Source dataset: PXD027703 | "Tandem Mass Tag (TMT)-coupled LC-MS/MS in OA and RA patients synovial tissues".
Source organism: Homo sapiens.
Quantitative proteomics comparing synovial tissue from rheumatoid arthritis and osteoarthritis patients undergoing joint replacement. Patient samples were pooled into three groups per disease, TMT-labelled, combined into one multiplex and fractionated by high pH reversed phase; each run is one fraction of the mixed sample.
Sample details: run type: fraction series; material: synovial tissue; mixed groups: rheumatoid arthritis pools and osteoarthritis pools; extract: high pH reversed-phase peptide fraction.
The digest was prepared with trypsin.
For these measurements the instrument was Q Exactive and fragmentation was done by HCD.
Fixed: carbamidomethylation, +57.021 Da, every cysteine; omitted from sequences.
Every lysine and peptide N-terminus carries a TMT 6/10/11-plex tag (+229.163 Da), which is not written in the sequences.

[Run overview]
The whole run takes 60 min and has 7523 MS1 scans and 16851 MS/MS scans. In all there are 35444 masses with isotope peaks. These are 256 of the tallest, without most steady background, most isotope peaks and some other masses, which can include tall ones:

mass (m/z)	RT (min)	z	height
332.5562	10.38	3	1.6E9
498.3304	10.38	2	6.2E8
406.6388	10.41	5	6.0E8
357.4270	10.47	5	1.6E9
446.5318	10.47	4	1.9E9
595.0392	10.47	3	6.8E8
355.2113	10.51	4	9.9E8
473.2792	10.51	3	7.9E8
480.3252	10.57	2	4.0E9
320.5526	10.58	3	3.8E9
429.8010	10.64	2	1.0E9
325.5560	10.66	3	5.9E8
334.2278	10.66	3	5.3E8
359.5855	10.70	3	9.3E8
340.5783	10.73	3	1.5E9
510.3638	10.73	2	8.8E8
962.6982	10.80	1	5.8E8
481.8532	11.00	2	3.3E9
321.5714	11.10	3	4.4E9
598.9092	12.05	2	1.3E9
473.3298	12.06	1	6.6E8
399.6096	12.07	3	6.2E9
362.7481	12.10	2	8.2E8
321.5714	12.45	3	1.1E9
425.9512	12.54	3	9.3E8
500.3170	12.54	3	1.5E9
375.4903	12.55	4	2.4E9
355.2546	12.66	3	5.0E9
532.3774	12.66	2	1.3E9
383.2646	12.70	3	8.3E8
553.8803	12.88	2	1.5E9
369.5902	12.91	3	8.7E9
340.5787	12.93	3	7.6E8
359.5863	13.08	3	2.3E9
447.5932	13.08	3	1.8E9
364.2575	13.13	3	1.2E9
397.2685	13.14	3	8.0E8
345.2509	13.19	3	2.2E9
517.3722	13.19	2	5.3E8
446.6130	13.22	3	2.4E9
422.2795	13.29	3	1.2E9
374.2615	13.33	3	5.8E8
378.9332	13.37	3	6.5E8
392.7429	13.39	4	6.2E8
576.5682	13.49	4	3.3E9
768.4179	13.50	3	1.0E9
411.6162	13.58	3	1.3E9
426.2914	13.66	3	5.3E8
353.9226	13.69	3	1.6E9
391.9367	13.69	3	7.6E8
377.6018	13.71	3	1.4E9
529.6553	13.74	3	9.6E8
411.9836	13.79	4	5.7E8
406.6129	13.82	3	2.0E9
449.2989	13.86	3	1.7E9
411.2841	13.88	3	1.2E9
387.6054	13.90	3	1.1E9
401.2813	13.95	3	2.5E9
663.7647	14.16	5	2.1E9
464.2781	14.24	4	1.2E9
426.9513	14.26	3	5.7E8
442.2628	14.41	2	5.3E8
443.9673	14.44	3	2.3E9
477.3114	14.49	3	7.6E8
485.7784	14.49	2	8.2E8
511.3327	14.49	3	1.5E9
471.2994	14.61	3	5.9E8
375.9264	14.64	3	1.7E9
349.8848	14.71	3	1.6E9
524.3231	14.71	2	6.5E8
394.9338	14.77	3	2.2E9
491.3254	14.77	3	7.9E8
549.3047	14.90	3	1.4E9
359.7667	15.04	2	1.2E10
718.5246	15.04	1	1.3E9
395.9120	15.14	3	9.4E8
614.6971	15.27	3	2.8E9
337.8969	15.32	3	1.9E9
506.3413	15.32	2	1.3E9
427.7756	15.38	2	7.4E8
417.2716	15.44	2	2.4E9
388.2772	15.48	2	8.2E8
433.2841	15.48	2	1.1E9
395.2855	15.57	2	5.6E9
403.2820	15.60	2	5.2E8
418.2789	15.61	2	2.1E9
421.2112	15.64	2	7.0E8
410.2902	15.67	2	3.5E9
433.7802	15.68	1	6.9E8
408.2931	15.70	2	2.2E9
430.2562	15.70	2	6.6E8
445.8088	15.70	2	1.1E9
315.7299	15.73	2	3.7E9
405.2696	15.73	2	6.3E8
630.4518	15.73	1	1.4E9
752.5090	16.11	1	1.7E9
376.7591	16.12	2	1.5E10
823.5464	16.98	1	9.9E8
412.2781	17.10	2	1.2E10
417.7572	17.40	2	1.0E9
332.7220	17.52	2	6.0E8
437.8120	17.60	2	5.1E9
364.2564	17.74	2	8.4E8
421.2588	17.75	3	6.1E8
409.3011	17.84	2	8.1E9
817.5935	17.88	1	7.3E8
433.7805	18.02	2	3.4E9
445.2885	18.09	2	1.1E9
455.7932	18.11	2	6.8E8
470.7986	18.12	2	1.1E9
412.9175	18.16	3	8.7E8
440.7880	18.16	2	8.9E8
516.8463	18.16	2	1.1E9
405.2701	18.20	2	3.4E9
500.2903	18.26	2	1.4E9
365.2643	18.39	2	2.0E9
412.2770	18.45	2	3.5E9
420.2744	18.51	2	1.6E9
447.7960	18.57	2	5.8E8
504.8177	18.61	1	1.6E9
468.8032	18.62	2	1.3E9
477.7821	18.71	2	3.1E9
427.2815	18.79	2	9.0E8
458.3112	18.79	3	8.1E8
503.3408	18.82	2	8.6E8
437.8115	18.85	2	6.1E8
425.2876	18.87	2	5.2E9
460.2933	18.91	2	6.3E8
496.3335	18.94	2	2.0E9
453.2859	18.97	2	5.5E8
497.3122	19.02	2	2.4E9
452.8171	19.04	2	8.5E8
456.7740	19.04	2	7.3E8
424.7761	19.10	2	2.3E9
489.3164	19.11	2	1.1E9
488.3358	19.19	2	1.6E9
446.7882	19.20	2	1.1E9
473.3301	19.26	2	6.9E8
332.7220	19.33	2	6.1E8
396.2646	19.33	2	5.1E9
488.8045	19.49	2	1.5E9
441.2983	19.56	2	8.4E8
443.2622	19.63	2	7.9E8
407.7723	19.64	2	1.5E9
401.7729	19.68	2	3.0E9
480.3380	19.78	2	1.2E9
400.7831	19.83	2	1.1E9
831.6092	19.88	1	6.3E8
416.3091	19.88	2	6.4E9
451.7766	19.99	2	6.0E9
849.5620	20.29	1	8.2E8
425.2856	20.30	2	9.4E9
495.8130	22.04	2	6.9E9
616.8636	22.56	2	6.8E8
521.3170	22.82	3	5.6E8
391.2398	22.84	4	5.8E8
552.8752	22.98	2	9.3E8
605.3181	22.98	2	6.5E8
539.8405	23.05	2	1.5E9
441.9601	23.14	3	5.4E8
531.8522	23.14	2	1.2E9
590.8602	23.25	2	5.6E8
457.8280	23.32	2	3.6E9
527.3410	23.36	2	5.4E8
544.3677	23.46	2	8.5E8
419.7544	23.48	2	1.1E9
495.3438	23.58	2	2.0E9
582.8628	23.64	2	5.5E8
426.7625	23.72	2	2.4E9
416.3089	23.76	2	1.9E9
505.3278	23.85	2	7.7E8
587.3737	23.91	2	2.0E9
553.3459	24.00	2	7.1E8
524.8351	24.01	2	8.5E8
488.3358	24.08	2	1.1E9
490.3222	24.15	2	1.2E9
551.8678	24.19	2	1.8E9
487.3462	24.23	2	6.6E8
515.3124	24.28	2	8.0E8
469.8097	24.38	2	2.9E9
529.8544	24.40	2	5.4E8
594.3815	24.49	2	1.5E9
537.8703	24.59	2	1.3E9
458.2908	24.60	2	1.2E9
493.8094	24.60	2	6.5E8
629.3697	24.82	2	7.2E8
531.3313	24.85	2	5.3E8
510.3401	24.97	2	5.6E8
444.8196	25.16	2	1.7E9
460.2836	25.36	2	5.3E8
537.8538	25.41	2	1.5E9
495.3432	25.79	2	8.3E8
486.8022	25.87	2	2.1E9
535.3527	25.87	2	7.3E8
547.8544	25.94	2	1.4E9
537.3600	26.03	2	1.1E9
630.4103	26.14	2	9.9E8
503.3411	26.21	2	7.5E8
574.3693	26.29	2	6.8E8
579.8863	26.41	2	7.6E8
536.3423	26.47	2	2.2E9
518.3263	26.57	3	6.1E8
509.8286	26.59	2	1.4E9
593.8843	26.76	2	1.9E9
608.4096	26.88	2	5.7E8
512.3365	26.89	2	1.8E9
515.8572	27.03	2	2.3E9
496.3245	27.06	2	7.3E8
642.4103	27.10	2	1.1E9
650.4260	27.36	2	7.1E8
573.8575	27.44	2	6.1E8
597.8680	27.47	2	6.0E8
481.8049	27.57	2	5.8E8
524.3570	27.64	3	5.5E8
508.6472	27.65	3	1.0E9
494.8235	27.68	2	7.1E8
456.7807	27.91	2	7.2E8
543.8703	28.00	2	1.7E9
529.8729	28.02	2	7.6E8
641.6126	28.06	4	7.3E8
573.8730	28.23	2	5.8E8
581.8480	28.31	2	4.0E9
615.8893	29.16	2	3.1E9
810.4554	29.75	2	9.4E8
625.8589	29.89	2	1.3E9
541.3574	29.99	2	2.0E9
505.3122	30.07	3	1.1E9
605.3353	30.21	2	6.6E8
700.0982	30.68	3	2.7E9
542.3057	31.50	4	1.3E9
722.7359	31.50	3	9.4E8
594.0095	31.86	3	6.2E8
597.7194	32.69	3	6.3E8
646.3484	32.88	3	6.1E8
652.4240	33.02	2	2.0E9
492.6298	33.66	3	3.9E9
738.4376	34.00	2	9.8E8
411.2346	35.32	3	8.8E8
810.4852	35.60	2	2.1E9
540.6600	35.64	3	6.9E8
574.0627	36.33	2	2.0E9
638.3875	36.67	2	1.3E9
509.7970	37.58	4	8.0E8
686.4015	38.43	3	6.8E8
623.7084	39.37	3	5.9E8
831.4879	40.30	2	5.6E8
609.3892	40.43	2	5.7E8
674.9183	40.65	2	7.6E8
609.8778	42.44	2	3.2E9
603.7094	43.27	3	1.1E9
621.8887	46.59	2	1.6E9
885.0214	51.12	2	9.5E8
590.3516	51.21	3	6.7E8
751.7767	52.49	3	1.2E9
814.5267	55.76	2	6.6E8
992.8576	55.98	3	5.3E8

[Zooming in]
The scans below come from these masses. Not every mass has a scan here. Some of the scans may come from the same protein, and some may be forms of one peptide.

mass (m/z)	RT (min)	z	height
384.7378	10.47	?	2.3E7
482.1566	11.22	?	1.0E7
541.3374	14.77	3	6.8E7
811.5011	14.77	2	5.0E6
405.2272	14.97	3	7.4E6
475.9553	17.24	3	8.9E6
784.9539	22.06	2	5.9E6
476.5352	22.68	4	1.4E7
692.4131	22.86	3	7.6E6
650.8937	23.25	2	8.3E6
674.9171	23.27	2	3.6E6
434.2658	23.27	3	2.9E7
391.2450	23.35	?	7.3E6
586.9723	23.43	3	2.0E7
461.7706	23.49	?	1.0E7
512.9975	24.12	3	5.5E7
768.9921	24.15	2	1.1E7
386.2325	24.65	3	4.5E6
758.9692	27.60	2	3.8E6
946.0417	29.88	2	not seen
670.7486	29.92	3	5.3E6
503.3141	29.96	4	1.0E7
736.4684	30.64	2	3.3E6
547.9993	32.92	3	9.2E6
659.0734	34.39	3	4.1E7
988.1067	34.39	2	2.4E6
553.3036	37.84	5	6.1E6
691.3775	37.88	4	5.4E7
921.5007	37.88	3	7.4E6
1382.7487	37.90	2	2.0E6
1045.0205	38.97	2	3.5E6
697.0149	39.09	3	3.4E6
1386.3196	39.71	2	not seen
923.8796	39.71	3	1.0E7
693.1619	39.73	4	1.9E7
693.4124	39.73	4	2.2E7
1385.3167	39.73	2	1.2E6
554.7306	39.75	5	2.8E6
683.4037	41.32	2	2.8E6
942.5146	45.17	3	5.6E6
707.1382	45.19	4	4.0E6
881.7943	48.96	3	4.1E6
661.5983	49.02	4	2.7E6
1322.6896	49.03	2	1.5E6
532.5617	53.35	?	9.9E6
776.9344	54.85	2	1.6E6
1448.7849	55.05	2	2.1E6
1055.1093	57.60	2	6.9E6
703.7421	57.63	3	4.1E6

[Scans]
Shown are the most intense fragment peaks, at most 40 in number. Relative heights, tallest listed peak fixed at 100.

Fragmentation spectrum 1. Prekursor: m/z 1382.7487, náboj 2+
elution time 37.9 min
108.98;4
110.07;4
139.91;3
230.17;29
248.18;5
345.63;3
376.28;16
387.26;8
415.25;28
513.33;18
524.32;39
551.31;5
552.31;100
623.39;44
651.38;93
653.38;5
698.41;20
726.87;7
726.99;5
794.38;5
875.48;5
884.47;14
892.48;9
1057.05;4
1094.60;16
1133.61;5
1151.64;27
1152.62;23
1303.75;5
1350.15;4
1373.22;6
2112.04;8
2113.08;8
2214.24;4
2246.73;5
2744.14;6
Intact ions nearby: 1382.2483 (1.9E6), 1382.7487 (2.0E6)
What each peak is:
- imm H, 110.07
- whole tag, 230.17
- y1, 376.28
- a2, 387.26
- b2, 415.25
- y2, 513.33
- a3, 524.32
- b3, 552.31
- b4, 651.38
- y5, 698.41
- y7, 884.47
- b7, 892.48
- y19^2, 1057.05
- y9, 1094.60
- y10-18, 1133.61
- y10, 1151.64
- prec-18^2, 1373.22
- y19, 2113.08
ID: GQHVPGSPFQ(+0.98)FTVGPLGEGGAHK picked at isotope +1
Est. probability: 50%
Next best: GQHVPGSPFQFTVGPLGEGGAHK picked at isotope +2 (40%)
A deamidated peptide is hard to tell from a heavier isotope of the unmodified one.
Source protein: Filamin-A (FLNA, P21333) (or a close relative)

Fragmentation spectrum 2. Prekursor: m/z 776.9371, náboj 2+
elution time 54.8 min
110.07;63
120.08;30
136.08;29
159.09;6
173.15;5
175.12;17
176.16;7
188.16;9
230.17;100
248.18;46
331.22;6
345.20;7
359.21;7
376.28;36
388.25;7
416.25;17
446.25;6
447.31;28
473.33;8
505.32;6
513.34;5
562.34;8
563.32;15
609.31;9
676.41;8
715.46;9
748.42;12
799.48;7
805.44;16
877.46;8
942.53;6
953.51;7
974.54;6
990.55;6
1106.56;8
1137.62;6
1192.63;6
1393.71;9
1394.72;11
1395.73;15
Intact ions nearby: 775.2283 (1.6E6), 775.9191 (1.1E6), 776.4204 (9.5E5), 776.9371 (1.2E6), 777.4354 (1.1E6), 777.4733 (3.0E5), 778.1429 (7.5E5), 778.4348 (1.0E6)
What each peak is:
- imm F, 120.08
- imm W, 159.09
- whole tag, 230.17
- y1, 376.28
- a1, 388.25
- b1, 416.25
- y2, 447.31
- y3, 562.34
- b2, 563.32
- b3, 676.41
- y4, 748.42
- b4, 805.44
- y5, 877.46
- y6, 990.55
- b6, 1106.56
- y7, 1137.62
ID: WFLEWDAK
Est. probability: 99%
Source protein: Matrix-remodeling-associated protein 5 (MXRA5, Q9NR99)

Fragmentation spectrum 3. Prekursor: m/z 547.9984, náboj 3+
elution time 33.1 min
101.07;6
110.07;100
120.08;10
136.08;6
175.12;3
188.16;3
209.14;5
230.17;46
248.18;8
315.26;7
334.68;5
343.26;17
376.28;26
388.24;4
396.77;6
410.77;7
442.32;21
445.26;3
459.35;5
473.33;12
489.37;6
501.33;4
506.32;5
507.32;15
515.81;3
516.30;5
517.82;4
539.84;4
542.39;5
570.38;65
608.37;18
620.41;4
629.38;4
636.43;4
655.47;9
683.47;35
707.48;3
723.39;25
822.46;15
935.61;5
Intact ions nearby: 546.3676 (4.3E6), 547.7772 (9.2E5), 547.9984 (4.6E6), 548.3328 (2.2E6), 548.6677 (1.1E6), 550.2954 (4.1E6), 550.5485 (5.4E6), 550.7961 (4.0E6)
What each peak is:
- imm Q, 101.07
- imm H, 110.07
- whole tag, 230.17
- a1, 315.26
- b1, 343.26
- y1, 376.28
- b5^2, 410.77
- b2, 442.32
- y2, 507.32
- b7^2, 517.82
- a3, 542.39
- b3, 570.38
- y3, 608.37
- a4, 655.47
- b4, 683.47
- y4, 723.39
- y5, 822.46
ID: LVQIHVDTMK
Est. probability: 99%
Source protein: Deoxynucleoside triphosphate triphosphohydrolase SAMHD1 (SAMHD1, Q9Y3Z3)

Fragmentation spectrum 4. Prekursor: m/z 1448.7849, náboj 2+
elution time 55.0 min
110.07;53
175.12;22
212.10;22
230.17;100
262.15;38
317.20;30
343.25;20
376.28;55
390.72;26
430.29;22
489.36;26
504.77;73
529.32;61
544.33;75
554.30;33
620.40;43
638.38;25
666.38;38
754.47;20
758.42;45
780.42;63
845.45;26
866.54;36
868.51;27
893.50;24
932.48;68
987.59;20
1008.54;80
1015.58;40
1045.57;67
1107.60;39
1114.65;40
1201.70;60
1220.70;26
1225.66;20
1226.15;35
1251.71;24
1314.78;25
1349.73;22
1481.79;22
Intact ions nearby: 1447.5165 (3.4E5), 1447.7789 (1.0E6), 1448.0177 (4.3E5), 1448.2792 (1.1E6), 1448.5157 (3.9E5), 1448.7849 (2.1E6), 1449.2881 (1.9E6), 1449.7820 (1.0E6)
What each peak is:
- imm H, 110.07
- whole tag, 230.17
- b1, 317.20
- y1, 376.28
- b2, 430.29
- y2, 489.36
- b3, 544.33
- y3, 620.40
- b5, 754.47
- y5, 866.54
- b7, 868.51
- y14-17^2, 932.48
- a8, 987.59
- b8, 1015.58
- b9, 1114.65
- b10, 1251.71
- y11, 1481.79
ID: SINPLGGFVHYGEVTNDFVMLK picked at isotope +1
Est. probability: 99%
Source protein: Large ribosomal subunit protein uL3 (RPL3, P39023)

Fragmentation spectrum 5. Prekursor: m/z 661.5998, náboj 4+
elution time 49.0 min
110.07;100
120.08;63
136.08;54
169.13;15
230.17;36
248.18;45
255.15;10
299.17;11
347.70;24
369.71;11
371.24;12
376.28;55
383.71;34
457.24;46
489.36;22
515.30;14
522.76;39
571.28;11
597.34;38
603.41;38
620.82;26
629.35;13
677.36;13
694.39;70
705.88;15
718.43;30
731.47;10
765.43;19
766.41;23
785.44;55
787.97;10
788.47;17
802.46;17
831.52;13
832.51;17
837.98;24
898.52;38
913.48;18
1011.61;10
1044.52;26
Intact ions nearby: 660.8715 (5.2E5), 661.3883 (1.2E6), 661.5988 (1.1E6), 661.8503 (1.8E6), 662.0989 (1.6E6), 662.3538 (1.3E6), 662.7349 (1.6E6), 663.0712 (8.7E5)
What each peak is:
- imm H, 110.07
- imm F, 120.08
- imm Y, 136.08
- whole tag, 230.17
- y2-17, 255.15
- y5^2, 299.17
- y6^2, 347.70
- y3, 371.24
- b5^2, 383.71
- b6^2, 457.24
- b7^2, 522.76
- b8^2, 571.28
- y5, 597.34
- b9^2, 620.82
- b4, 629.35
- b10^2, 677.36
- y6, 694.39
- b11^2, 705.88
- y7, 765.43
- b5, 766.41
- b6, 913.48
- b7, 1044.52
ID: LNDGHFMPVLGFGTYAPPEVPR
Est. probability: 99%
Source protein: Aldo-keto reductase family 1 member C3 (AKR1C3, P42330) (or a close relative)

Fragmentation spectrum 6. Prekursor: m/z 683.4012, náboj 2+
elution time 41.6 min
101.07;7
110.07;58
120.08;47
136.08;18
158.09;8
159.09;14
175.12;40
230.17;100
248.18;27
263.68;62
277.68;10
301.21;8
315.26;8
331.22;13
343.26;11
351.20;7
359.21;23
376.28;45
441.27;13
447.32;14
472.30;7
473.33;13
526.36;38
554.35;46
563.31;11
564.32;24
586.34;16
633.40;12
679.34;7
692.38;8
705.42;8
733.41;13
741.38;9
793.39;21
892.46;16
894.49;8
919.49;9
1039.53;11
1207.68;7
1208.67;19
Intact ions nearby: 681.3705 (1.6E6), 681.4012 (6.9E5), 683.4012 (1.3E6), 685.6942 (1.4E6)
What each peak is:
- imm F, 120.08
- imm W, 159.09
- whole tag, 230.17
- a1, 331.22
- b1, 359.21
- y1, 376.28
- y2, 447.32
- b2, 472.30
- b3, 586.34
- y3, 633.40
- a4, 705.42
- b4, 733.41
- b5, 919.49
ID: ELNFWAK
Est. probability: 99%
Source protein: Mitochondrial disaggregase (CLPB, Q9H078)

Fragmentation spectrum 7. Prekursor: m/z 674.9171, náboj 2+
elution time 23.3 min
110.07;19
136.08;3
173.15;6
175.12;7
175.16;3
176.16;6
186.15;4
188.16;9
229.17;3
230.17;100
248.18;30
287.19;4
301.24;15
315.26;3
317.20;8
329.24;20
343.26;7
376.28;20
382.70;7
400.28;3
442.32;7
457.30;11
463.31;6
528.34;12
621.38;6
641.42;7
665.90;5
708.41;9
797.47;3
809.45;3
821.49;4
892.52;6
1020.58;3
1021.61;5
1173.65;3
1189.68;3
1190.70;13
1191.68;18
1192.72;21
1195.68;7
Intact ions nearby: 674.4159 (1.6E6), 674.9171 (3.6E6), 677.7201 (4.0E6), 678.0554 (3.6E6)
What each peak is:
- whole tag, 230.17
- a1, 301.24
- b1, 329.24
- y1, 376.28
- b2, 457.30
- y2, 463.31
- b3, 528.34
- y4, 621.38
- b4, 641.42
- prec-18^2, 665.90
- y5, 708.41
- b6-18, 797.47
- y6, 821.49
- y7, 892.52
- y8, 1020.58
ID: VQALSSASK
Est. probability: 99%
Source protein: EF-hand domain-containing protein D1 (EFHD1, Q9BUP0)

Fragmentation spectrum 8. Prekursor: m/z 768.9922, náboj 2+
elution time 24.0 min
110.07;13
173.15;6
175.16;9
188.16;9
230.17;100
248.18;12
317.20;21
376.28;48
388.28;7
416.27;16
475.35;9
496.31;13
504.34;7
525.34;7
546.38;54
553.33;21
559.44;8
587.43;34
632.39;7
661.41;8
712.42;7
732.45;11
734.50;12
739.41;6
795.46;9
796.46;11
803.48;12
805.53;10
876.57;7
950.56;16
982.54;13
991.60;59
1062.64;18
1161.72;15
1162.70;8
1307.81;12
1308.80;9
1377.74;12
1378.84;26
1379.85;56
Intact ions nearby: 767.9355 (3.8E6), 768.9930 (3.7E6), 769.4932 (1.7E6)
What each peak is:
- whole tag, 230.17
- y1, 376.28
- y2, 475.35
- b5^2, 496.31
- y3, 546.38
- a1, 559.44
- b1, 587.43
- y4, 661.41
- y5, 732.45
- b2, 734.50
- y6, 803.48
- b3, 805.53
- b4, 876.57
- y7, 950.56
- b5, 991.60
- b6, 1062.64
- b7, 1161.72
ID: KFAADAVK
Est. probability: 99%
Source protein: Transaldolase (TALDO1, P37837)

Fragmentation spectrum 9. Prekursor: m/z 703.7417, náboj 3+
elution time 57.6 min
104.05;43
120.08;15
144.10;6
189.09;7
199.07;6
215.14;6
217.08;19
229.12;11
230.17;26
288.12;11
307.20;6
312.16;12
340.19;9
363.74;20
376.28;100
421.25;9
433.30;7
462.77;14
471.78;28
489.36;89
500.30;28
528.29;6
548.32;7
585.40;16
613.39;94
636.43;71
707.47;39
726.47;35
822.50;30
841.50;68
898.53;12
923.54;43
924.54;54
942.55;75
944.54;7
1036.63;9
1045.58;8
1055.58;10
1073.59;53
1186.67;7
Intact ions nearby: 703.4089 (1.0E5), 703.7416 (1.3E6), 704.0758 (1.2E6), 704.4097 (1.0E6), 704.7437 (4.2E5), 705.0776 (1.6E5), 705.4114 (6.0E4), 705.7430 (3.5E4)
What each peak is:
- imm M, 104.05
- imm F, 120.08
- DT-28 internal, 189.09
- DT-18 internal, 199.07
- IT internal, 215.14
- DT internal, 217.08
- ID internal, 229.12
- whole tag, 230.17
- TDA internal, 288.12
- y1, 376.28
- y2, 489.36
- b3, 500.30
- a4, 585.40
- b4, 613.39
- y3, 636.43
- y4, 707.47
- b5, 726.47
- y5, 822.50
- b6, 841.50
- y6, 923.54
- b7-18, 924.54
- b7, 942.55
- y7, 1036.63
- b8-18, 1055.58
- b8, 1073.59
- b9, 1186.67
ID: VGNIIDTMITDAFLK
Est. probability: 99%
Source protein: Deoxynucleoside triphosphate triphosphohydrolase SAMHD1 (SAMHD1, Q9Y3Z3)

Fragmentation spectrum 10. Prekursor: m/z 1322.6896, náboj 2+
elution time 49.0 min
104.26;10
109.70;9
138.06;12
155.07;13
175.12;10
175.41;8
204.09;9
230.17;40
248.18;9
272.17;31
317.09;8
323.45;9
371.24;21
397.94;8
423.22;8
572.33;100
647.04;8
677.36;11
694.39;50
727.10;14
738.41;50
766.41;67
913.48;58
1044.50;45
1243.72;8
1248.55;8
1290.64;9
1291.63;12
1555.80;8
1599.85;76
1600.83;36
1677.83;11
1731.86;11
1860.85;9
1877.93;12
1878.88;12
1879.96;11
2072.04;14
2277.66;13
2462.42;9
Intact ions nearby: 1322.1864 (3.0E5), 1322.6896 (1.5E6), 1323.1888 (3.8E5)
What each peak is:
- y1, 175.12
- whole tag, 230.17
- y2, 272.17
- y3, 371.24
- PPEV internal, 423.22
- b3, 572.33
- y6-17, 677.36
- y6, 694.39
- a5, 738.41
- b5, 766.41
- b6, 913.48
- b7, 1044.50
- y12, 1290.64
- y15, 1599.85
- y17, 1877.93
- y19, 2072.04
ID: LNDGHFMPVLGFGTYAPPEVPR picked at isotope +1
Est. probability: 90%
Source protein: Aldo-keto reductase family 1 member C3 (AKR1C3, P42330) (or a close relative)

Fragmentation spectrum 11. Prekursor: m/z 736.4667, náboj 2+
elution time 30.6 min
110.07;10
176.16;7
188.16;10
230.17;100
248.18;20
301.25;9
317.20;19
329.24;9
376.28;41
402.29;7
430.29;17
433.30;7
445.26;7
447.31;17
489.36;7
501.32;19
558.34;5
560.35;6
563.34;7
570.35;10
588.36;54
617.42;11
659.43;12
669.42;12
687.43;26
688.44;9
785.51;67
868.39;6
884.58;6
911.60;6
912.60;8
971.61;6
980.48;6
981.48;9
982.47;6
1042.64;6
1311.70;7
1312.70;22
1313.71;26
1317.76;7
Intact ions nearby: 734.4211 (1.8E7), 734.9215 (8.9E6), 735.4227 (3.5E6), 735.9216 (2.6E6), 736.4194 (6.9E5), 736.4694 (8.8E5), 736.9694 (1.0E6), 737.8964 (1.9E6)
What each peak is:
- whole tag, 230.17
- b1, 317.20
- y1, 376.28
- a2, 402.29
- b2, 430.29
- y2, 447.31
- b3, 501.32
- b4-18, 570.35
- b4, 588.36
- y4, 617.42
- a5, 659.43
- b5-18, 669.42
- b5, 687.43
- y6, 785.51
- y7, 884.58
- y8, 971.61
- y9, 1042.64
ID: SLASVPAGIAK
Est. probability: 99%
Source protein: Matrix-remodeling-associated protein 5 (MXRA5, Q9NR99)

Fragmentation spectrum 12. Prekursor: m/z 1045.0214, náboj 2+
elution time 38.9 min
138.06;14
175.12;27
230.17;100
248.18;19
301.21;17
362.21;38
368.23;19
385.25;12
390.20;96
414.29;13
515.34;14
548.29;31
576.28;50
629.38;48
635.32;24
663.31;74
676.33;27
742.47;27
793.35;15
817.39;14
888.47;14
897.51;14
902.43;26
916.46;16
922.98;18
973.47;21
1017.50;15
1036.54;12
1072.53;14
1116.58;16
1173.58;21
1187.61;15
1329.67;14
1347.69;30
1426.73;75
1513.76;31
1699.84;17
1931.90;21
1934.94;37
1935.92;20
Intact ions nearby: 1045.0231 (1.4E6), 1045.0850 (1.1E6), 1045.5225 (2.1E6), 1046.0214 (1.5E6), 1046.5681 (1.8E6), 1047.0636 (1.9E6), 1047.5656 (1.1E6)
What each peak is:
- y1, 175.12
- whole tag, 230.17
- a1, 362.21
- y3-17, 368.23
- y3, 385.25
- b1, 390.20
- a2, 548.29
- b2, 576.28
- a3, 635.32
- b3, 663.31
- y5, 676.33
- b5, 817.39
- a6, 888.47
- y7, 902.43
- b6, 916.46
- y8, 973.47
- b7, 1017.50
- y9, 1072.53
- b8, 1116.58
- y10, 1173.58
- b9, 1187.61
- y12, 1329.67
- y13, 1426.73
- y14, 1513.76
- y15, 1699.84
ID: CWSPGVTVAPEMCPIR
Est. probability: 99%
Source protein: Fibrillin-1 (FBN1, P35555)

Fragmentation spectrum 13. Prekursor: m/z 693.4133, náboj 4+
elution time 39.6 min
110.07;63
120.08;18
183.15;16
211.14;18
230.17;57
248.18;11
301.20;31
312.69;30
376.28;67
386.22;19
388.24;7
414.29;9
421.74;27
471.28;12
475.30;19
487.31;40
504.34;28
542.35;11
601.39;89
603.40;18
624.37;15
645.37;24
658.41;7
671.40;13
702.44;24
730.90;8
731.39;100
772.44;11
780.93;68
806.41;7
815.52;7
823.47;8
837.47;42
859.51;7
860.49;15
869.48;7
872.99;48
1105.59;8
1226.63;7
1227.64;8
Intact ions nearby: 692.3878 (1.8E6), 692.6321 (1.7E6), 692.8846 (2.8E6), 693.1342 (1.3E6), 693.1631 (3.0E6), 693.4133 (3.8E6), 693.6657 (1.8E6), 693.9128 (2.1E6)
What each peak is:
- imm F, 120.08
- PL-28 internal, 183.15
- PL internal, 211.14
- whole tag, 230.17
- y3^2, 301.20
- y1, 376.28
- b4^2, 475.30
- y2-17, 487.31
- y2, 504.34
- y3, 601.39
- b7^2, 645.37
- y4, 702.44
- b9^2, 731.39
- b10^2, 780.93
- y5, 815.52
- b11^2, 837.47
- b12^2, 872.99
ID: NFTKPQDGDVIAPLITPQK picked at isotope +1
Est. probability: 99%
Source protein: Deoxynucleoside triphosphate triphosphohydrolase SAMHD1 (SAMHD1, Q9Y3Z3)

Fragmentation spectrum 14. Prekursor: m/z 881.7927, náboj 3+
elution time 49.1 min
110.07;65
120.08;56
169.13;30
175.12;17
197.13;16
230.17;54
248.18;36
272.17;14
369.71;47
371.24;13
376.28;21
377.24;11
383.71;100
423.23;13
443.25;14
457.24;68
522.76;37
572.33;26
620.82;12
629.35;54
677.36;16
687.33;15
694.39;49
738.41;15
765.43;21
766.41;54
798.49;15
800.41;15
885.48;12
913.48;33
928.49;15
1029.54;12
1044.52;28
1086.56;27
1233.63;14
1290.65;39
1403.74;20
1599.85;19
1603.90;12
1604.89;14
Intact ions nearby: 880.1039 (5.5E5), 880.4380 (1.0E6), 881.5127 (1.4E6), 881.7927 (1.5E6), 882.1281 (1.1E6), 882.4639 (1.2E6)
Same neutral mass as scan 5, in a different charge state and at about the same time. Shared peaks include scan 5's b6^2, b7, b7^2, b9^2, b10^2, y3, y6 and y7.
What each peak is:
- imm H, 110.07
- imm F, 120.08
- PV-28 internal, 169.13
- y1, 175.12
- PV internal, 197.13
- whole tag, 230.17
- y2, 272.17
- y3, 371.24
- b5^2, 383.71
- PPEV internal, 423.23
- b6^2, 457.24
- b7^2, 522.76
- b3, 572.33
- b9^2, 620.82
- b4, 629.35
- b10^2, 677.36
- y6, 694.39
- a5, 738.41
- y7, 765.43
- b5, 766.41
- a6, 885.48
- b6, 913.48
- y8, 928.49
- y9, 1029.54
- b7, 1044.52
- y10, 1086.56
- y11, 1233.63
- y12, 1290.65
- y13, 1403.74
- y15, 1599.85
ID: LNDGHFMPVLGFGTYAPPEVPR
Est. probability: 99%
Source protein: Aldo-keto reductase family 1 member C3 (AKR1C3, P42330) (or a close relative)

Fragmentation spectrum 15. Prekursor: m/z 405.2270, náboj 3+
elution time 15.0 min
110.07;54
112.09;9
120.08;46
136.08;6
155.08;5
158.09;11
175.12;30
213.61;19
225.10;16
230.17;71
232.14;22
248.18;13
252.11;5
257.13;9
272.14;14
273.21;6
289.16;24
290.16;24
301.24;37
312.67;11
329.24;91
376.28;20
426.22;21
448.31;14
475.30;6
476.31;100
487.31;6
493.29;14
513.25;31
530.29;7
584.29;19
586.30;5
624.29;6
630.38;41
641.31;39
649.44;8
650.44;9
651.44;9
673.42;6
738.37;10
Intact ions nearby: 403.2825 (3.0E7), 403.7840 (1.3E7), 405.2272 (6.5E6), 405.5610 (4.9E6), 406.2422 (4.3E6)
What each peak is:
- imm H, 110.07
- imm R-17, 112.09
- imm F, 120.08
- PG internal, 155.08
- y1-17, 158.09
- y1, 175.12
- y3^2, 213.61
- SH internal, 225.10
- whole tag, 230.17
- HN internal, 252.11
- y4^2, 257.13
- y2-17, 272.14
- y2, 289.16
- a1, 301.24
- b1, 329.24
- y3, 426.22
- a2, 448.31
- b2, 476.31
- y4, 513.25
- y5, 584.29
- y6-17, 624.29
- b4, 630.38
- y6, 641.31
- y7, 738.37
ID: VFPGASHNR
Est. probability: 99%
Source protein: Deoxynucleoside triphosphate triphosphohydrolase SAMHD1 (SAMHD1, Q9Y3Z3)

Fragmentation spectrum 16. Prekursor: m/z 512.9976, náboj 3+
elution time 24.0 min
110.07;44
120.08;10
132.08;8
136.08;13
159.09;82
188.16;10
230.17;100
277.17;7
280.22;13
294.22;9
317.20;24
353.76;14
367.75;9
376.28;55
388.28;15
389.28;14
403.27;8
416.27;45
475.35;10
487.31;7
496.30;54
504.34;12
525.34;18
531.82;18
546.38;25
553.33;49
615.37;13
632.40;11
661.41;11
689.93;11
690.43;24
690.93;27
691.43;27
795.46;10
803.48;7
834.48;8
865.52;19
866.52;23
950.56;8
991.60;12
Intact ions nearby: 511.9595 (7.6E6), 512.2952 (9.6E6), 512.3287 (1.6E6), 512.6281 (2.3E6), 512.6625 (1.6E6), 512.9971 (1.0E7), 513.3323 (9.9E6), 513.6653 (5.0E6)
The same neutral mass as scan 8, at another charge and at about the same time. Shared peaks include that scan's b5, b5^2, y1, y2, y3, y4 and y7.
What each peak is:
- imm F, 120.08
- whole tag, 230.17
- b1^2, 294.22
- b2^2, 367.75
- y1, 376.28
- b3^2, 403.27
- y2, 475.35
- b5^2, 496.30
- b6^2, 531.82
- y3, 546.38
- y4, 661.41
- y7, 950.56
- b5, 991.60
ID: KFAADAVK
Est. probability: 99%
Source protein: Transaldolase (TALDO1, P37837)

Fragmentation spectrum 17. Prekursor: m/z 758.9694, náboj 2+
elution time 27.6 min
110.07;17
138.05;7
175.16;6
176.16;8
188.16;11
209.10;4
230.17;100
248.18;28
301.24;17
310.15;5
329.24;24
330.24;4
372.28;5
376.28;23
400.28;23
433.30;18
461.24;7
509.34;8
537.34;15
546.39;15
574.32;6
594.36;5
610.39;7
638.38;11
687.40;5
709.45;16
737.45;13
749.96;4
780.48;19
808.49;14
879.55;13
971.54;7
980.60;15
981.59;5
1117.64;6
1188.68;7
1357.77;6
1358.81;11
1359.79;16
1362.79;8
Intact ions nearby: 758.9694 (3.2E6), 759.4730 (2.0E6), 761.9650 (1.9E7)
What each peak is:
- imm H, 110.07
- AH internal, 209.10
- whole tag, 230.17
- a1, 301.24
- AHT internal, 310.15
- b1, 329.24
- a2, 372.28
- y1, 376.28
- b2, 400.28
- y2, 433.30
- a3, 509.34
- b3, 537.34
- y3, 546.39
- a4, 610.39
- b4, 638.38
- y4, 709.45
- b5, 737.45
- prec-18^2, 749.96
- y5, 780.48
- b6, 808.49
- y6, 879.55
- b7, 971.54
- y7, 980.60
ID: VAHTVAYLGK
Est. probability: 99%
Source protein: Prostaglandin E synthase (PTGES, O14684)

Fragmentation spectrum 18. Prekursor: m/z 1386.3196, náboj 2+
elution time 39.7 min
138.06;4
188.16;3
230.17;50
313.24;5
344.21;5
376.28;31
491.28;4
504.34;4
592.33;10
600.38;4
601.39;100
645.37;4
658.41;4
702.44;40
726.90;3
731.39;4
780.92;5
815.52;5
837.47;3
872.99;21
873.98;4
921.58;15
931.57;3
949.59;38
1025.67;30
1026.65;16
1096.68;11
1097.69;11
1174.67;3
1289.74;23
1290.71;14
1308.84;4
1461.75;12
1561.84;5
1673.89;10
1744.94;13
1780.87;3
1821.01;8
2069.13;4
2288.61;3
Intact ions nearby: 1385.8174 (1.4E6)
What each peak is:
- whole tag, 230.17
- b1, 344.21
- y1, 376.28
- b2, 491.28
- y2, 504.34
- b3, 592.33
- y3, 601.39
- y4, 702.44
- b9^2, 731.39
- b10^2, 780.92
- y5, 815.52
- b11^2, 837.47
- b12^2, 872.99
- b4-18, 931.57
- b4, 949.59
- y7, 1025.67
- y8, 1096.68
- y8 iso1, 1097.69
- b7, 1289.74
- y10, 1308.84
- b9, 1461.75
- b11, 1673.89
- b12, 1744.94
- y15, 1821.01
ID: NFTKPQDGDVIAPLITPQK picked at isotope +2
Est. probability: 99%
Source protein: Deoxynucleoside triphosphate triphosphohydrolase SAMHD1 (SAMHD1, Q9Y3Z3)

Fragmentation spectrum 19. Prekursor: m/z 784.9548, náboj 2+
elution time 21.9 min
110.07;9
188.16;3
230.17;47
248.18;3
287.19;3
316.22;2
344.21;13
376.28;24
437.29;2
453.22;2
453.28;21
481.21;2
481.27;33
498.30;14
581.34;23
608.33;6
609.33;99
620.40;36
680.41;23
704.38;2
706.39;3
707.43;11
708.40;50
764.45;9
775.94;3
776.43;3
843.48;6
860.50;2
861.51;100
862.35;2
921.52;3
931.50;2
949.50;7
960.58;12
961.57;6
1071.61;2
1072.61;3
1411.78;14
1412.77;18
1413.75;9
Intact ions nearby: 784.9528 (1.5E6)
What each peak is:
- imm H, 110.07
- whole tag, 230.17
- b1, 287.19
- a2, 316.22
- b2, 344.21
- y1, 376.28
- a3, 453.28
- b3, 481.27
- a4, 581.34
- b4, 609.33
- y3, 620.40
- a5, 680.41
- y4, 707.43
- b5, 708.40
- y5, 764.45
- y6, 861.51
- b8-18, 931.50
- y7, 960.58
- y8-17, 1071.61
- y8-17 iso1, 1072.61
ID: GGHQVPGSPFK
Est. probability: 99%
Source protein: Filamin-A (FLNA, P21333)

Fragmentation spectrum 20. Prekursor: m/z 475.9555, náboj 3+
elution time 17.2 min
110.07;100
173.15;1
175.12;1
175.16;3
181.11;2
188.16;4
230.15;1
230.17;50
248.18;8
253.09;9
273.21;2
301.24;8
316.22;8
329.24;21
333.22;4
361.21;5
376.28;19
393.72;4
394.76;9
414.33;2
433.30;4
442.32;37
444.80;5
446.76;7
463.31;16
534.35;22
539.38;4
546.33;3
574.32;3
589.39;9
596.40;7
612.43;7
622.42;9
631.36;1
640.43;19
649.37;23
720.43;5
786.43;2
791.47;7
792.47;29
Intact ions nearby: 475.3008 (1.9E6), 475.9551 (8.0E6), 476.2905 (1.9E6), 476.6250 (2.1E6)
What each peak is:
- imm H, 110.07
- whole tag, 230.17
- HD internal, 253.09
- a1, 301.24
- b1, 329.24
- y1, 376.28
- y5^2, 393.72
- a2, 414.33
- b2, 442.32
- b6^2, 446.76
- y2, 463.31
- y3, 534.35
- b3, 539.38
- a4, 612.43
- b4-18, 622.42
- y4-18, 631.36
- b4, 640.43
- y4, 649.37
- y5, 786.43
ID: VLPTHDASK
Est. probability: 99%
Source protein: Filamin-A (FLNA, P21333)

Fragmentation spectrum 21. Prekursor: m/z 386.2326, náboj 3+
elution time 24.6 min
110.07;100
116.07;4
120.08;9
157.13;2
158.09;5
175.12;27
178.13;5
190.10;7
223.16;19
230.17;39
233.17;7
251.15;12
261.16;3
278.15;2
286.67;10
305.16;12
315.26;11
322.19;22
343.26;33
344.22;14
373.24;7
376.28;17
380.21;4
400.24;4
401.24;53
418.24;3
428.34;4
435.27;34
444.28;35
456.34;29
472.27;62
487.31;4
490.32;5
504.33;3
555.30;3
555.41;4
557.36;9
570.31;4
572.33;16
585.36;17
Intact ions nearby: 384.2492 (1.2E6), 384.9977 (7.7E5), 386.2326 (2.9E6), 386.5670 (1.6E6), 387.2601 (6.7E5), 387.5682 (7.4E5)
What each peak is:
- imm H, 110.07
- imm F, 120.08
- y1-17, 158.09
- y1, 175.12
- IH-28 internal, 223.16
- whole tag, 230.17
- IF-28 internal, 233.17
- IH internal, 251.15
- IF internal, 261.16
- y4^2, 286.67
- y2-17, 305.16
- y2, 322.19
- b1, 344.22
- a2, 373.24
- b2, 401.24
- y3-17, 418.24
- y3, 435.27
- a3, 444.28
- b3, 472.27
- y4-17, 555.30
- a4, 557.36
- y4, 572.33
- b4, 585.36
ID: NGAIHIFR
Est. probability: 99%
Source protein: Periostin (POSTN, Q15063)

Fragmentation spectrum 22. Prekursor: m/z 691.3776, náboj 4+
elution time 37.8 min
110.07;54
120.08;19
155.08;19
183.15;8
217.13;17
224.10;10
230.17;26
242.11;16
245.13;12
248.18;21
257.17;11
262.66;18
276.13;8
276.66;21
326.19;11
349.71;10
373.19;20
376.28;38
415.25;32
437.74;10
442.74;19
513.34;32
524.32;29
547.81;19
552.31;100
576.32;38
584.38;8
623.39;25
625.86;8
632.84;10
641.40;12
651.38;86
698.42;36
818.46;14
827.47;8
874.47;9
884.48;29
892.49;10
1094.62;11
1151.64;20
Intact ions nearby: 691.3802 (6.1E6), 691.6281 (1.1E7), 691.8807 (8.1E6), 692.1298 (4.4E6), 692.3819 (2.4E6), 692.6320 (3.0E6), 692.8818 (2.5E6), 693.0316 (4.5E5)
What each peak is:
- imm H, 110.07
- imm F, 120.08
- PG internal, 155.08
- PF-28 internal, 217.13
- PGS-18 internal, 224.10
- whole tag, 230.17
- PGS internal, 242.11
- PF internal, 245.13
- y2^2, 257.17
- FQ internal, 276.13
- b3^2, 276.66
- b4^2, 326.19
- y5^2, 349.71
- PFQ internal, 373.19
- y1, 376.28
- b2, 415.25
- b7-18^2, 437.74
- y7^2, 442.74
- y2, 513.34
- a3, 524.32
- y9^2, 547.81
- b3, 552.31
- y10^2, 576.32
- y3, 584.38
- y4-18, 623.39
- y11^2, 625.86
- b10^2, 632.84
- y4, 641.40
- b4, 651.38
- y5, 698.42
- y6, 827.47
- b7-18, 874.47
- y7, 884.48
- b7, 892.49
- y9, 1094.62
- y10, 1151.64
ID: GQHVPGSPFQFTVGPLGEGGAHK
Est. probability: 99%
Source protein: Filamin-A (FLNA, P21333) (or a close relative)

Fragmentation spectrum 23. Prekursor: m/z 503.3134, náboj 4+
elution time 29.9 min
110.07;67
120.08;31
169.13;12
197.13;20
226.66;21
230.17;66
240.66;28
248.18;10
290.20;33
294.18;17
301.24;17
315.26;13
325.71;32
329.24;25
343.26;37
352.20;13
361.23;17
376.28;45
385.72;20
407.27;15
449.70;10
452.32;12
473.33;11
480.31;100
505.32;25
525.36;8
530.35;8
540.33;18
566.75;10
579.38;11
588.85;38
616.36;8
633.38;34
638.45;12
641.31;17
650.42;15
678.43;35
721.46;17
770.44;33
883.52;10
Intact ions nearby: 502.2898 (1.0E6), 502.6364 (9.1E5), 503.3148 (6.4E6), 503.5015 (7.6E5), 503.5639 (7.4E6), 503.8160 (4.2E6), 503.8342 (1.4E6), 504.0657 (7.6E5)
What each peak is:
- imm H, 110.07
- PV-28 internal, 169.13
- PV internal, 197.13
- whole tag, 230.17
- b2^2, 240.66
- b3^2, 290.20
- PPV internal, 294.18
- a1, 315.26
- b4^2, 325.71
- b1, 343.26
- b5^2, 361.23
- y1, 376.28
- y4^2, 385.72
- LPPV internal, 407.27
- a2, 452.32
- b2, 480.31
- y2, 505.32
- y7^2, 540.33
- b3, 579.38
- y8^2, 588.85
- y3-17, 616.36
- y3, 633.38
- b4, 650.42
- b5, 721.46
- y4, 770.44
- y5, 883.52
ID: LHVAALPPVIHQEK
Est. probability: 99%
Source protein: Matrix-remodeling-associated protein 5 (MXRA5, Q9NR99)

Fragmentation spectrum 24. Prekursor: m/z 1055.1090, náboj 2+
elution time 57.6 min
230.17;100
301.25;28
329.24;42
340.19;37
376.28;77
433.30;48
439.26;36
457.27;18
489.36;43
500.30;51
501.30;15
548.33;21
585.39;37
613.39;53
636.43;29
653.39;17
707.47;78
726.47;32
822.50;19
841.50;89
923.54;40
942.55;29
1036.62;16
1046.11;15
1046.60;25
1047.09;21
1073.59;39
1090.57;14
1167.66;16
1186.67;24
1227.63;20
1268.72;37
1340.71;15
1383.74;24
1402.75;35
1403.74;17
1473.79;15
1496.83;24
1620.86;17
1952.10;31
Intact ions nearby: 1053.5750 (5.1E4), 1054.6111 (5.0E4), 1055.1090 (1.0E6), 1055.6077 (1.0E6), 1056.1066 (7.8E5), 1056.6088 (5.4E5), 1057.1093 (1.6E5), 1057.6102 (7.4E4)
Same neutral mass as scan 9, in a different charge state and at about the same time. Recurring here: scan 9's b9, y1, y2, y3, y4, y5, y6 and y7.
What each peak is:
- whole tag, 230.17
- a1, 301.25
- b1, 329.24
- y1, 376.28
- y2, 489.36
- b3, 500.30
- a4, 585.39
- b4, 613.39
- y3, 636.43
- y4, 707.47
- b5, 726.47
- y5, 822.50
- b6, 841.50
- y6, 923.54
- b7, 942.55
- y7, 1036.62
- prec-18^2, 1046.11
- prec-17^2, 1046.60
- b8, 1073.59
- y8, 1167.66
- b9, 1186.67
- y9, 1268.72
- y10, 1383.74
- b11, 1402.75
- b12, 1473.79
- y11, 1496.83
- b13, 1620.86
ID: VGNIIDTMITDAFLK
Est. probability: 99%
Source protein: Deoxynucleoside triphosphate triphosphohydrolase SAMHD1 (SAMHD1, Q9Y3Z3)

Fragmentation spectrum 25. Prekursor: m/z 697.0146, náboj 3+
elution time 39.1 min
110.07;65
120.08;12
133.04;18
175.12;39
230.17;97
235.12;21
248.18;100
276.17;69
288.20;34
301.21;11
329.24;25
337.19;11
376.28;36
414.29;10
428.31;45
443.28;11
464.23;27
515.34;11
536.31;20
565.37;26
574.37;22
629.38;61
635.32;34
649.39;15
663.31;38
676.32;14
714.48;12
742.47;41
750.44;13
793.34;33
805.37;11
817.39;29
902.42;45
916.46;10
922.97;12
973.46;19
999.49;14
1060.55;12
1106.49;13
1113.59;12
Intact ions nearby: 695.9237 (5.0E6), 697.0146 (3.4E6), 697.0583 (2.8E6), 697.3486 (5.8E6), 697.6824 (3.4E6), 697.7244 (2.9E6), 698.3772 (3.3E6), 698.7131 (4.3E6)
Same neutral mass as scan 12, at another charge and at about the same time. The peaks in common include scan 12's b3, b5, b6, y1, y5, y7 and y8.
What each peak is:
- imm C(cam), 133.04
- y1, 175.12
- whole tag, 230.17
- y2, 288.20
- a3, 635.32
- b3, 663.31
- y5, 676.32
- y6, 805.37
- b5, 817.39
- y7, 902.42
- b6, 916.46
- y8, 973.46
- b7-18, 999.49
ID: CWSPGVTVAPEMCPIR
Est. probability: 99%
Source protein: Fibrillin-1 (FBN1, P35555)

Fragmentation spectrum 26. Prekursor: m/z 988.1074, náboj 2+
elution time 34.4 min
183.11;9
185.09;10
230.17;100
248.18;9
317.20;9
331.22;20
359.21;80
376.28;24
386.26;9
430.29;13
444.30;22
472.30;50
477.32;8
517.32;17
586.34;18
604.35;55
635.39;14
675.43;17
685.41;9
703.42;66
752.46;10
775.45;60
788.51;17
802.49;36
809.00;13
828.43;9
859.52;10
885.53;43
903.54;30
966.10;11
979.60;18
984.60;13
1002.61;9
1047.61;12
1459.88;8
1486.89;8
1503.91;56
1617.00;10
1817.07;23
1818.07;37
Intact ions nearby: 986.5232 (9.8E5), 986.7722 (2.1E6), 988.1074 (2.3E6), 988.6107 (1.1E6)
What each peak is:
- whole tag, 230.17
- a1, 331.22
- b1, 359.21
- y1, 376.28
- a2, 444.30
- b2, 472.30
- y2, 477.32
- y11^2, 752.46
- y5, 788.51
- y12^2, 809.00
- prec-17^2, 979.60
- y11-17, 1486.89
- y11, 1503.91
- y12, 1617.00
ID: EIPVTVYRPTLTK
Est. probability: 90%
Source protein: a variant or close relative of Periostin (POSTN, Q15063)

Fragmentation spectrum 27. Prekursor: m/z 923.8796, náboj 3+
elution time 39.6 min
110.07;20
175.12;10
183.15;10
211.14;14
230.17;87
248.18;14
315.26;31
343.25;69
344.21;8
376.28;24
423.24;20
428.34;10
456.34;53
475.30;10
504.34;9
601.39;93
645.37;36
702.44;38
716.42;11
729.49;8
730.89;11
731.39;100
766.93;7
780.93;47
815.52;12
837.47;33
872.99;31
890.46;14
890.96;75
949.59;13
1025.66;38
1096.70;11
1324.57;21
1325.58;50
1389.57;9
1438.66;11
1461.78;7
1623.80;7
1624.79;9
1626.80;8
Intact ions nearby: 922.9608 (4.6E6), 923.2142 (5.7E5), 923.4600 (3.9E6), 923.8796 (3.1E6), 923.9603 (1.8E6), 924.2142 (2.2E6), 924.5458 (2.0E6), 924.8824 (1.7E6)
What each peak is:
- PL-28 internal, 183.15
- PL internal, 211.14
- whole tag, 230.17
- b1, 344.21
- y1, 376.28
- b4^2, 475.30
- y2, 504.34
- y3, 601.39
- b7^2, 645.37
- y4, 702.44
- b9^2, 731.39
- b10^2, 780.93
- y5, 815.52
- b11^2, 837.47
- b12^2, 872.99
- b4, 949.59
- y7, 1025.66
- y8, 1096.70
- b9, 1461.78
ID: NFTKPQDGDVIAPLITPQK
Est. probability: 99%
Source protein: Deoxynucleoside triphosphate triphosphohydrolase SAMHD1 (SAMHD1, Q9Y3Z3)

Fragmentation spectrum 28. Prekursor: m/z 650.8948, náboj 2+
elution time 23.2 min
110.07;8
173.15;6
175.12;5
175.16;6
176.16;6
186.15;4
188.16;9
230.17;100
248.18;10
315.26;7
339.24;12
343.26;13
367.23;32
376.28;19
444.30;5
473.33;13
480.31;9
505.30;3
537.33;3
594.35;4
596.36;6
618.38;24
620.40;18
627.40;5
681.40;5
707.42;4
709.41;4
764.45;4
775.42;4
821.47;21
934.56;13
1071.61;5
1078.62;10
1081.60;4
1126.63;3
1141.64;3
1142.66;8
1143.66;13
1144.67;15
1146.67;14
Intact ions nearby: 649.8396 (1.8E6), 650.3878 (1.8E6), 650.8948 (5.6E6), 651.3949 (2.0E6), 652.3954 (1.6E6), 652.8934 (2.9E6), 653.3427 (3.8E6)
What each peak is:
- imm H, 110.07
- whole tag, 230.17
- a1, 339.24
- b1, 367.23
- y1, 376.28
- b2, 480.31
- b3, 537.33
- b4, 594.35
- y3, 620.40
- b5, 681.40
- y4, 707.42
- y5, 764.45
- y6, 821.47
- y7, 934.56
ID: HIGGSPFK
Est. probability: 99%
Source protein: Filamin-A (FLNA, P21333)

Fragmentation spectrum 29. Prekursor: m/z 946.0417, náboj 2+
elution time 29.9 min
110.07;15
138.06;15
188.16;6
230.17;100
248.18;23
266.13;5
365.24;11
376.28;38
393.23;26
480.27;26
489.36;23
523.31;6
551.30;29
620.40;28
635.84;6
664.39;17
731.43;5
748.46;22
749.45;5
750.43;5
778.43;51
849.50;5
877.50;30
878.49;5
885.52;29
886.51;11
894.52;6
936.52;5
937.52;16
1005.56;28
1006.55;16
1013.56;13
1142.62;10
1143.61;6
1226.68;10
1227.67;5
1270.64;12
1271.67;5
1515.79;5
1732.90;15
What each peak is:
- imm H, 110.07
- whole tag, 230.17
- QH internal, 266.13
- a1, 365.24
- y1, 376.28
- b1, 393.23
- b2, 480.27
- y2, 489.36
- a3, 523.31
- b3, 551.30
- y3, 620.40
- b9^2, 635.84
- b4, 664.39
- y4-17, 731.43
- y4, 748.46
- a5, 750.43
- b5, 778.43
- a6, 849.50
- b6, 877.50
- y5, 885.52
- prec-18^2, 936.52
- b7, 1005.56
- b8, 1142.62
- y8, 1226.68
ID: YSALNVQHQMLK picked at isotope +1
Est. probability: 99%
Source protein: Golgi integral membrane protein 4 (GOLIM4, O00461)

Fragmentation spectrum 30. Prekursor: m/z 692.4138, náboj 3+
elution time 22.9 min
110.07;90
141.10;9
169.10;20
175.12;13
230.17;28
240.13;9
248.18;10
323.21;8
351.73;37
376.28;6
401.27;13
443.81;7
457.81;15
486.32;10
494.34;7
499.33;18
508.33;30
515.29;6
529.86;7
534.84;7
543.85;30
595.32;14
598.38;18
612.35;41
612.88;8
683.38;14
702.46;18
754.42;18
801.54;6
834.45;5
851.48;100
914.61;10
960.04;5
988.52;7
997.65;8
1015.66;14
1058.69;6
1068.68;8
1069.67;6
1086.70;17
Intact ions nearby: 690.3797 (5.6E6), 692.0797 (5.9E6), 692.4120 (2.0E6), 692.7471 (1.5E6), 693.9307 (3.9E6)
What each peak is:
- imm H, 110.07
- PA-28 internal, 141.10
- PA internal, 169.10
- y1, 175.12
- whole tag, 230.17
- PAA internal, 240.13
- b2^2, 351.73
- b3^2, 401.27
- b4^2, 457.81
- b5-18^2, 499.33
- b5^2, 508.33
- y5, 515.29
- b6-18^2, 534.84
- b6^2, 543.85
- y6-17, 595.32
- y6, 612.35
- y7, 683.38
- b2, 702.46
- y8, 754.42
- y9-17, 834.45
- y9, 851.48
- b4, 914.61
- b5-18, 997.65
- b5, 1015.66
- b6-18, 1068.68
- b6-17, 1069.67
- b6, 1086.70
ID: KDVLTAHPAAPGPVSR picked at isotope +1
Est. probability: 99%
Source protein: SUN domain-containing protein 1 (SUN1, O94901)

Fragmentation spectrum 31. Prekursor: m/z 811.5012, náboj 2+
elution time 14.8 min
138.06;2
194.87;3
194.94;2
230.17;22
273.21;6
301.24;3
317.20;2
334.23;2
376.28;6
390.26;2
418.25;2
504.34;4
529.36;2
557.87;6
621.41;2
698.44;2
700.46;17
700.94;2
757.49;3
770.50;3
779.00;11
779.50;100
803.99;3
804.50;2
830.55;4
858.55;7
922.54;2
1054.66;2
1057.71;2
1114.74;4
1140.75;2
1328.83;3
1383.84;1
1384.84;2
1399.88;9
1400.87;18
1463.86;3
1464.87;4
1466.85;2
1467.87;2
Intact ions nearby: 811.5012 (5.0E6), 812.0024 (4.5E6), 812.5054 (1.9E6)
What each peak is:
- whole tag, 230.17
- b1, 317.20
- y1, 376.28
- a2, 390.26
- b2, 418.25
- y2, 504.34
- y5^2, 529.36
- y4, 700.46
- prec-64^2, 779.50
- b4-64, 858.55
- b4, 922.54
- y5, 1057.71
- y6-64, 1140.75
ID: STM(+15.99)KPVQK
Est. probability: 90%
Source protein: Endoplasmic reticulum chaperone BiP (HSPA5, P11021)

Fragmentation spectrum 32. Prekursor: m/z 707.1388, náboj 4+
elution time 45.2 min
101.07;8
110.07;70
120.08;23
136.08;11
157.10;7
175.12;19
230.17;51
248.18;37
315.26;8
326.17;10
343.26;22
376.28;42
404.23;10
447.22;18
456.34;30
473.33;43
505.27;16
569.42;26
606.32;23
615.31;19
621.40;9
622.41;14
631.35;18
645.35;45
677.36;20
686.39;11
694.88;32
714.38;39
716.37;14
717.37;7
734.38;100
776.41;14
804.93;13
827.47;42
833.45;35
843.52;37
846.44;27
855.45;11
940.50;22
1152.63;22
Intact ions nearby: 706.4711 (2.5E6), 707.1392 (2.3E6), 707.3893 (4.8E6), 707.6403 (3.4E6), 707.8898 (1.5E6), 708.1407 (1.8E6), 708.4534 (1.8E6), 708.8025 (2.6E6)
What each peak is:
- imm Q, 101.07
- imm H, 110.07
- imm Y, 136.08
- VG internal, 157.10
- y1, 175.12
- whole tag, 230.17
- PID internal, 326.17
- y3, 404.23
- b2, 447.22
- y4, 505.27
- y5, 606.32
- b4, 615.31
- b10^2, 645.35
- y6, 677.36
- a5, 686.39
- b11^2, 694.88
- b5, 714.38
- y7-18, 716.37
- y7, 734.38
- b12^2, 776.41
- b13^2, 804.93
- b6, 827.47
- y8, 833.45
- b14-18^2, 846.44
- b14^2, 855.45
- b16^2, 940.50
- b9, 1152.63
ID: GCPAVLPIDHVYGTLGIVGATTTQR
Est. probability: 99%
Source protein: Periostin (POSTN, Q15063)

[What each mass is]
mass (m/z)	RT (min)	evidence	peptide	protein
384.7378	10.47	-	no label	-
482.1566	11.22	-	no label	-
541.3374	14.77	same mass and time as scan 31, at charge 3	STM(+15.99)KPVQK	HSPA5
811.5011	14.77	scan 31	STM(+15.99)KPVQK	HSPA5
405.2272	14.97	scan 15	VFPGASHNR	SAMHD1
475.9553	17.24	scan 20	VLPTHDASK	FLNA
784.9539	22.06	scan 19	GGHQVPGSPFK	FLNA
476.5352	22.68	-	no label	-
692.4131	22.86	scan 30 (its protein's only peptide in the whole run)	KDVLTAHPAAPGPVSR picked at isotope +1	SUN1 (rests on one peptide)
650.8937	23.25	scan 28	HIGGSPFK	FLNA
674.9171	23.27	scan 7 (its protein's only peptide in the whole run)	VQALSSASK	EFHD1 (rests on one peptide)
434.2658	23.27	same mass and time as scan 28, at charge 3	HIGGSPFK	FLNA
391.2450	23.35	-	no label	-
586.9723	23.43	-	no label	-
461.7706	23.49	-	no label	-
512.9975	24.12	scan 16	KFAADAVK	TALDO1
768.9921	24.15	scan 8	KFAADAVK	TALDO1
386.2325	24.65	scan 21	NGAIHIFR	POSTN
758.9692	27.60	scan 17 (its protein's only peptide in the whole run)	VAHTVAYLGK	PTGES (rests on one peptide)
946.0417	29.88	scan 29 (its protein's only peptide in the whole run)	YSALNVQHQMLK picked at isotope +1	GOLIM4 (rests on one peptide)
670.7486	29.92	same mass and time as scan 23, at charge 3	LHVAALPPVIHQEK	MXRA5
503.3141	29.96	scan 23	LHVAALPPVIHQEK	MXRA5
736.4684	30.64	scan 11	SLASVPAGIAK	MXRA5
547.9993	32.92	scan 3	LVQIHVDTMK	SAMHD1
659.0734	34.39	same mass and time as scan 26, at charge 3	EIPVTVYRPTLTK	a variant or close relative of POSTN
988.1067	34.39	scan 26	EIPVTVYRPTLTK	a variant or close relative of POSTN
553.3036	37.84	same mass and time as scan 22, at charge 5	GQHVPGSPFQFTVGPLGEGGAHK	FLNA (or a close relative)
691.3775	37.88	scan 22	GQHVPGSPFQFTVGPLGEGGAHK	FLNA (or a close relative)
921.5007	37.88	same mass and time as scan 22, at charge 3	GQHVPGSPFQFTVGPLGEGGAHK	FLNA (or a close relative)
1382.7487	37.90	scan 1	GQHVPGSPFQ(+0.98)FTVGPLGEGGAHK picked at isotope +1 (uncertain)	FLNA (or a close relative)
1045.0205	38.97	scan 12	CWSPGVTVAPEMCPIR	FBN1
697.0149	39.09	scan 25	CWSPGVTVAPEMCPIR	FBN1
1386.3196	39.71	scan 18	NFTKPQDGDVIAPLITPQK picked at isotope +2	SAMHD1
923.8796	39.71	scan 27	NFTKPQDGDVIAPLITPQK	SAMHD1
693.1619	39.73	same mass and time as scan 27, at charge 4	NFTKPQDGDVIAPLITPQK	SAMHD1
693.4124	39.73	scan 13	NFTKPQDGDVIAPLITPQK picked at isotope +1	SAMHD1
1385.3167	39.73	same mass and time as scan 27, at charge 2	NFTKPQDGDVIAPLITPQK	SAMHD1
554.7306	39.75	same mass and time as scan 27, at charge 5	NFTKPQDGDVIAPLITPQK	SAMHD1
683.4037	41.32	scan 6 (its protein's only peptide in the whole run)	ELNFWAK	CLPB (rests on one peptide)
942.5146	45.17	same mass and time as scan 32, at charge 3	GCPAVLPIDHVYGTLGIVGATTTQR	POSTN
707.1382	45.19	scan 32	GCPAVLPIDHVYGTLGIVGATTTQR	POSTN
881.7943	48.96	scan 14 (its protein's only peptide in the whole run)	LNDGHFMPVLGFGTYAPPEVPR	AKR1C3 (or a close relative) (rests on one peptide)
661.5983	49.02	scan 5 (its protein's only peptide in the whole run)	LNDGHFMPVLGFGTYAPPEVPR	AKR1C3 (or a close relative) (rests on one peptide)
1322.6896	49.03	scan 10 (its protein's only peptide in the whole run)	LNDGHFMPVLGFGTYAPPEVPR picked at isotope +1	AKR1C3 (or a close relative) (rests on one peptide)
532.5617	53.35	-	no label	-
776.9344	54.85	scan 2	WFLEWDAK	MXRA5
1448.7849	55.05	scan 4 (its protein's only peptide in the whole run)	SINPLGGFVHYGEVTNDFVMLK picked at isotope +1	RPL3 (rests on one peptide)
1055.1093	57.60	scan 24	VGNIIDTMITDAFLK	SAMHD1
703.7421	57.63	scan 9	VGNIIDTMITDAFLK	SAMHD1

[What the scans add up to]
- Scans 1, 19, 20, 22 and 28: 4 peptides of Filamin-A (FLNA, P21333). These scans cover residues 1429-1439, 1539-1547, 2218-2240 and 2506-2513 of its 2647 residues. 1 of the peptides could also come from a close relative.
- Scans 2, 11 and 23: 3 peptides of Matrix-remodeling-associated protein 5 (MXRA5, Q9NR99). These scans cover residues 45-55, 227-234 and 2040-2053 of its 2828 residues.
- Scans 3, 9, 13, 15, 18, 24 and 27: 4 peptides of Deoxynucleoside triphosphate triphosphohydrolase SAMHD1 (SAMHD1, Q9Y3Z3). These scans cover residues 107-116, 156-164, 378-392 and 577-595 of its 626 residues.
- Scans 21, 26 and 32: 3 peptides of Periostin (POSTN, Q15063) or of its close relatives.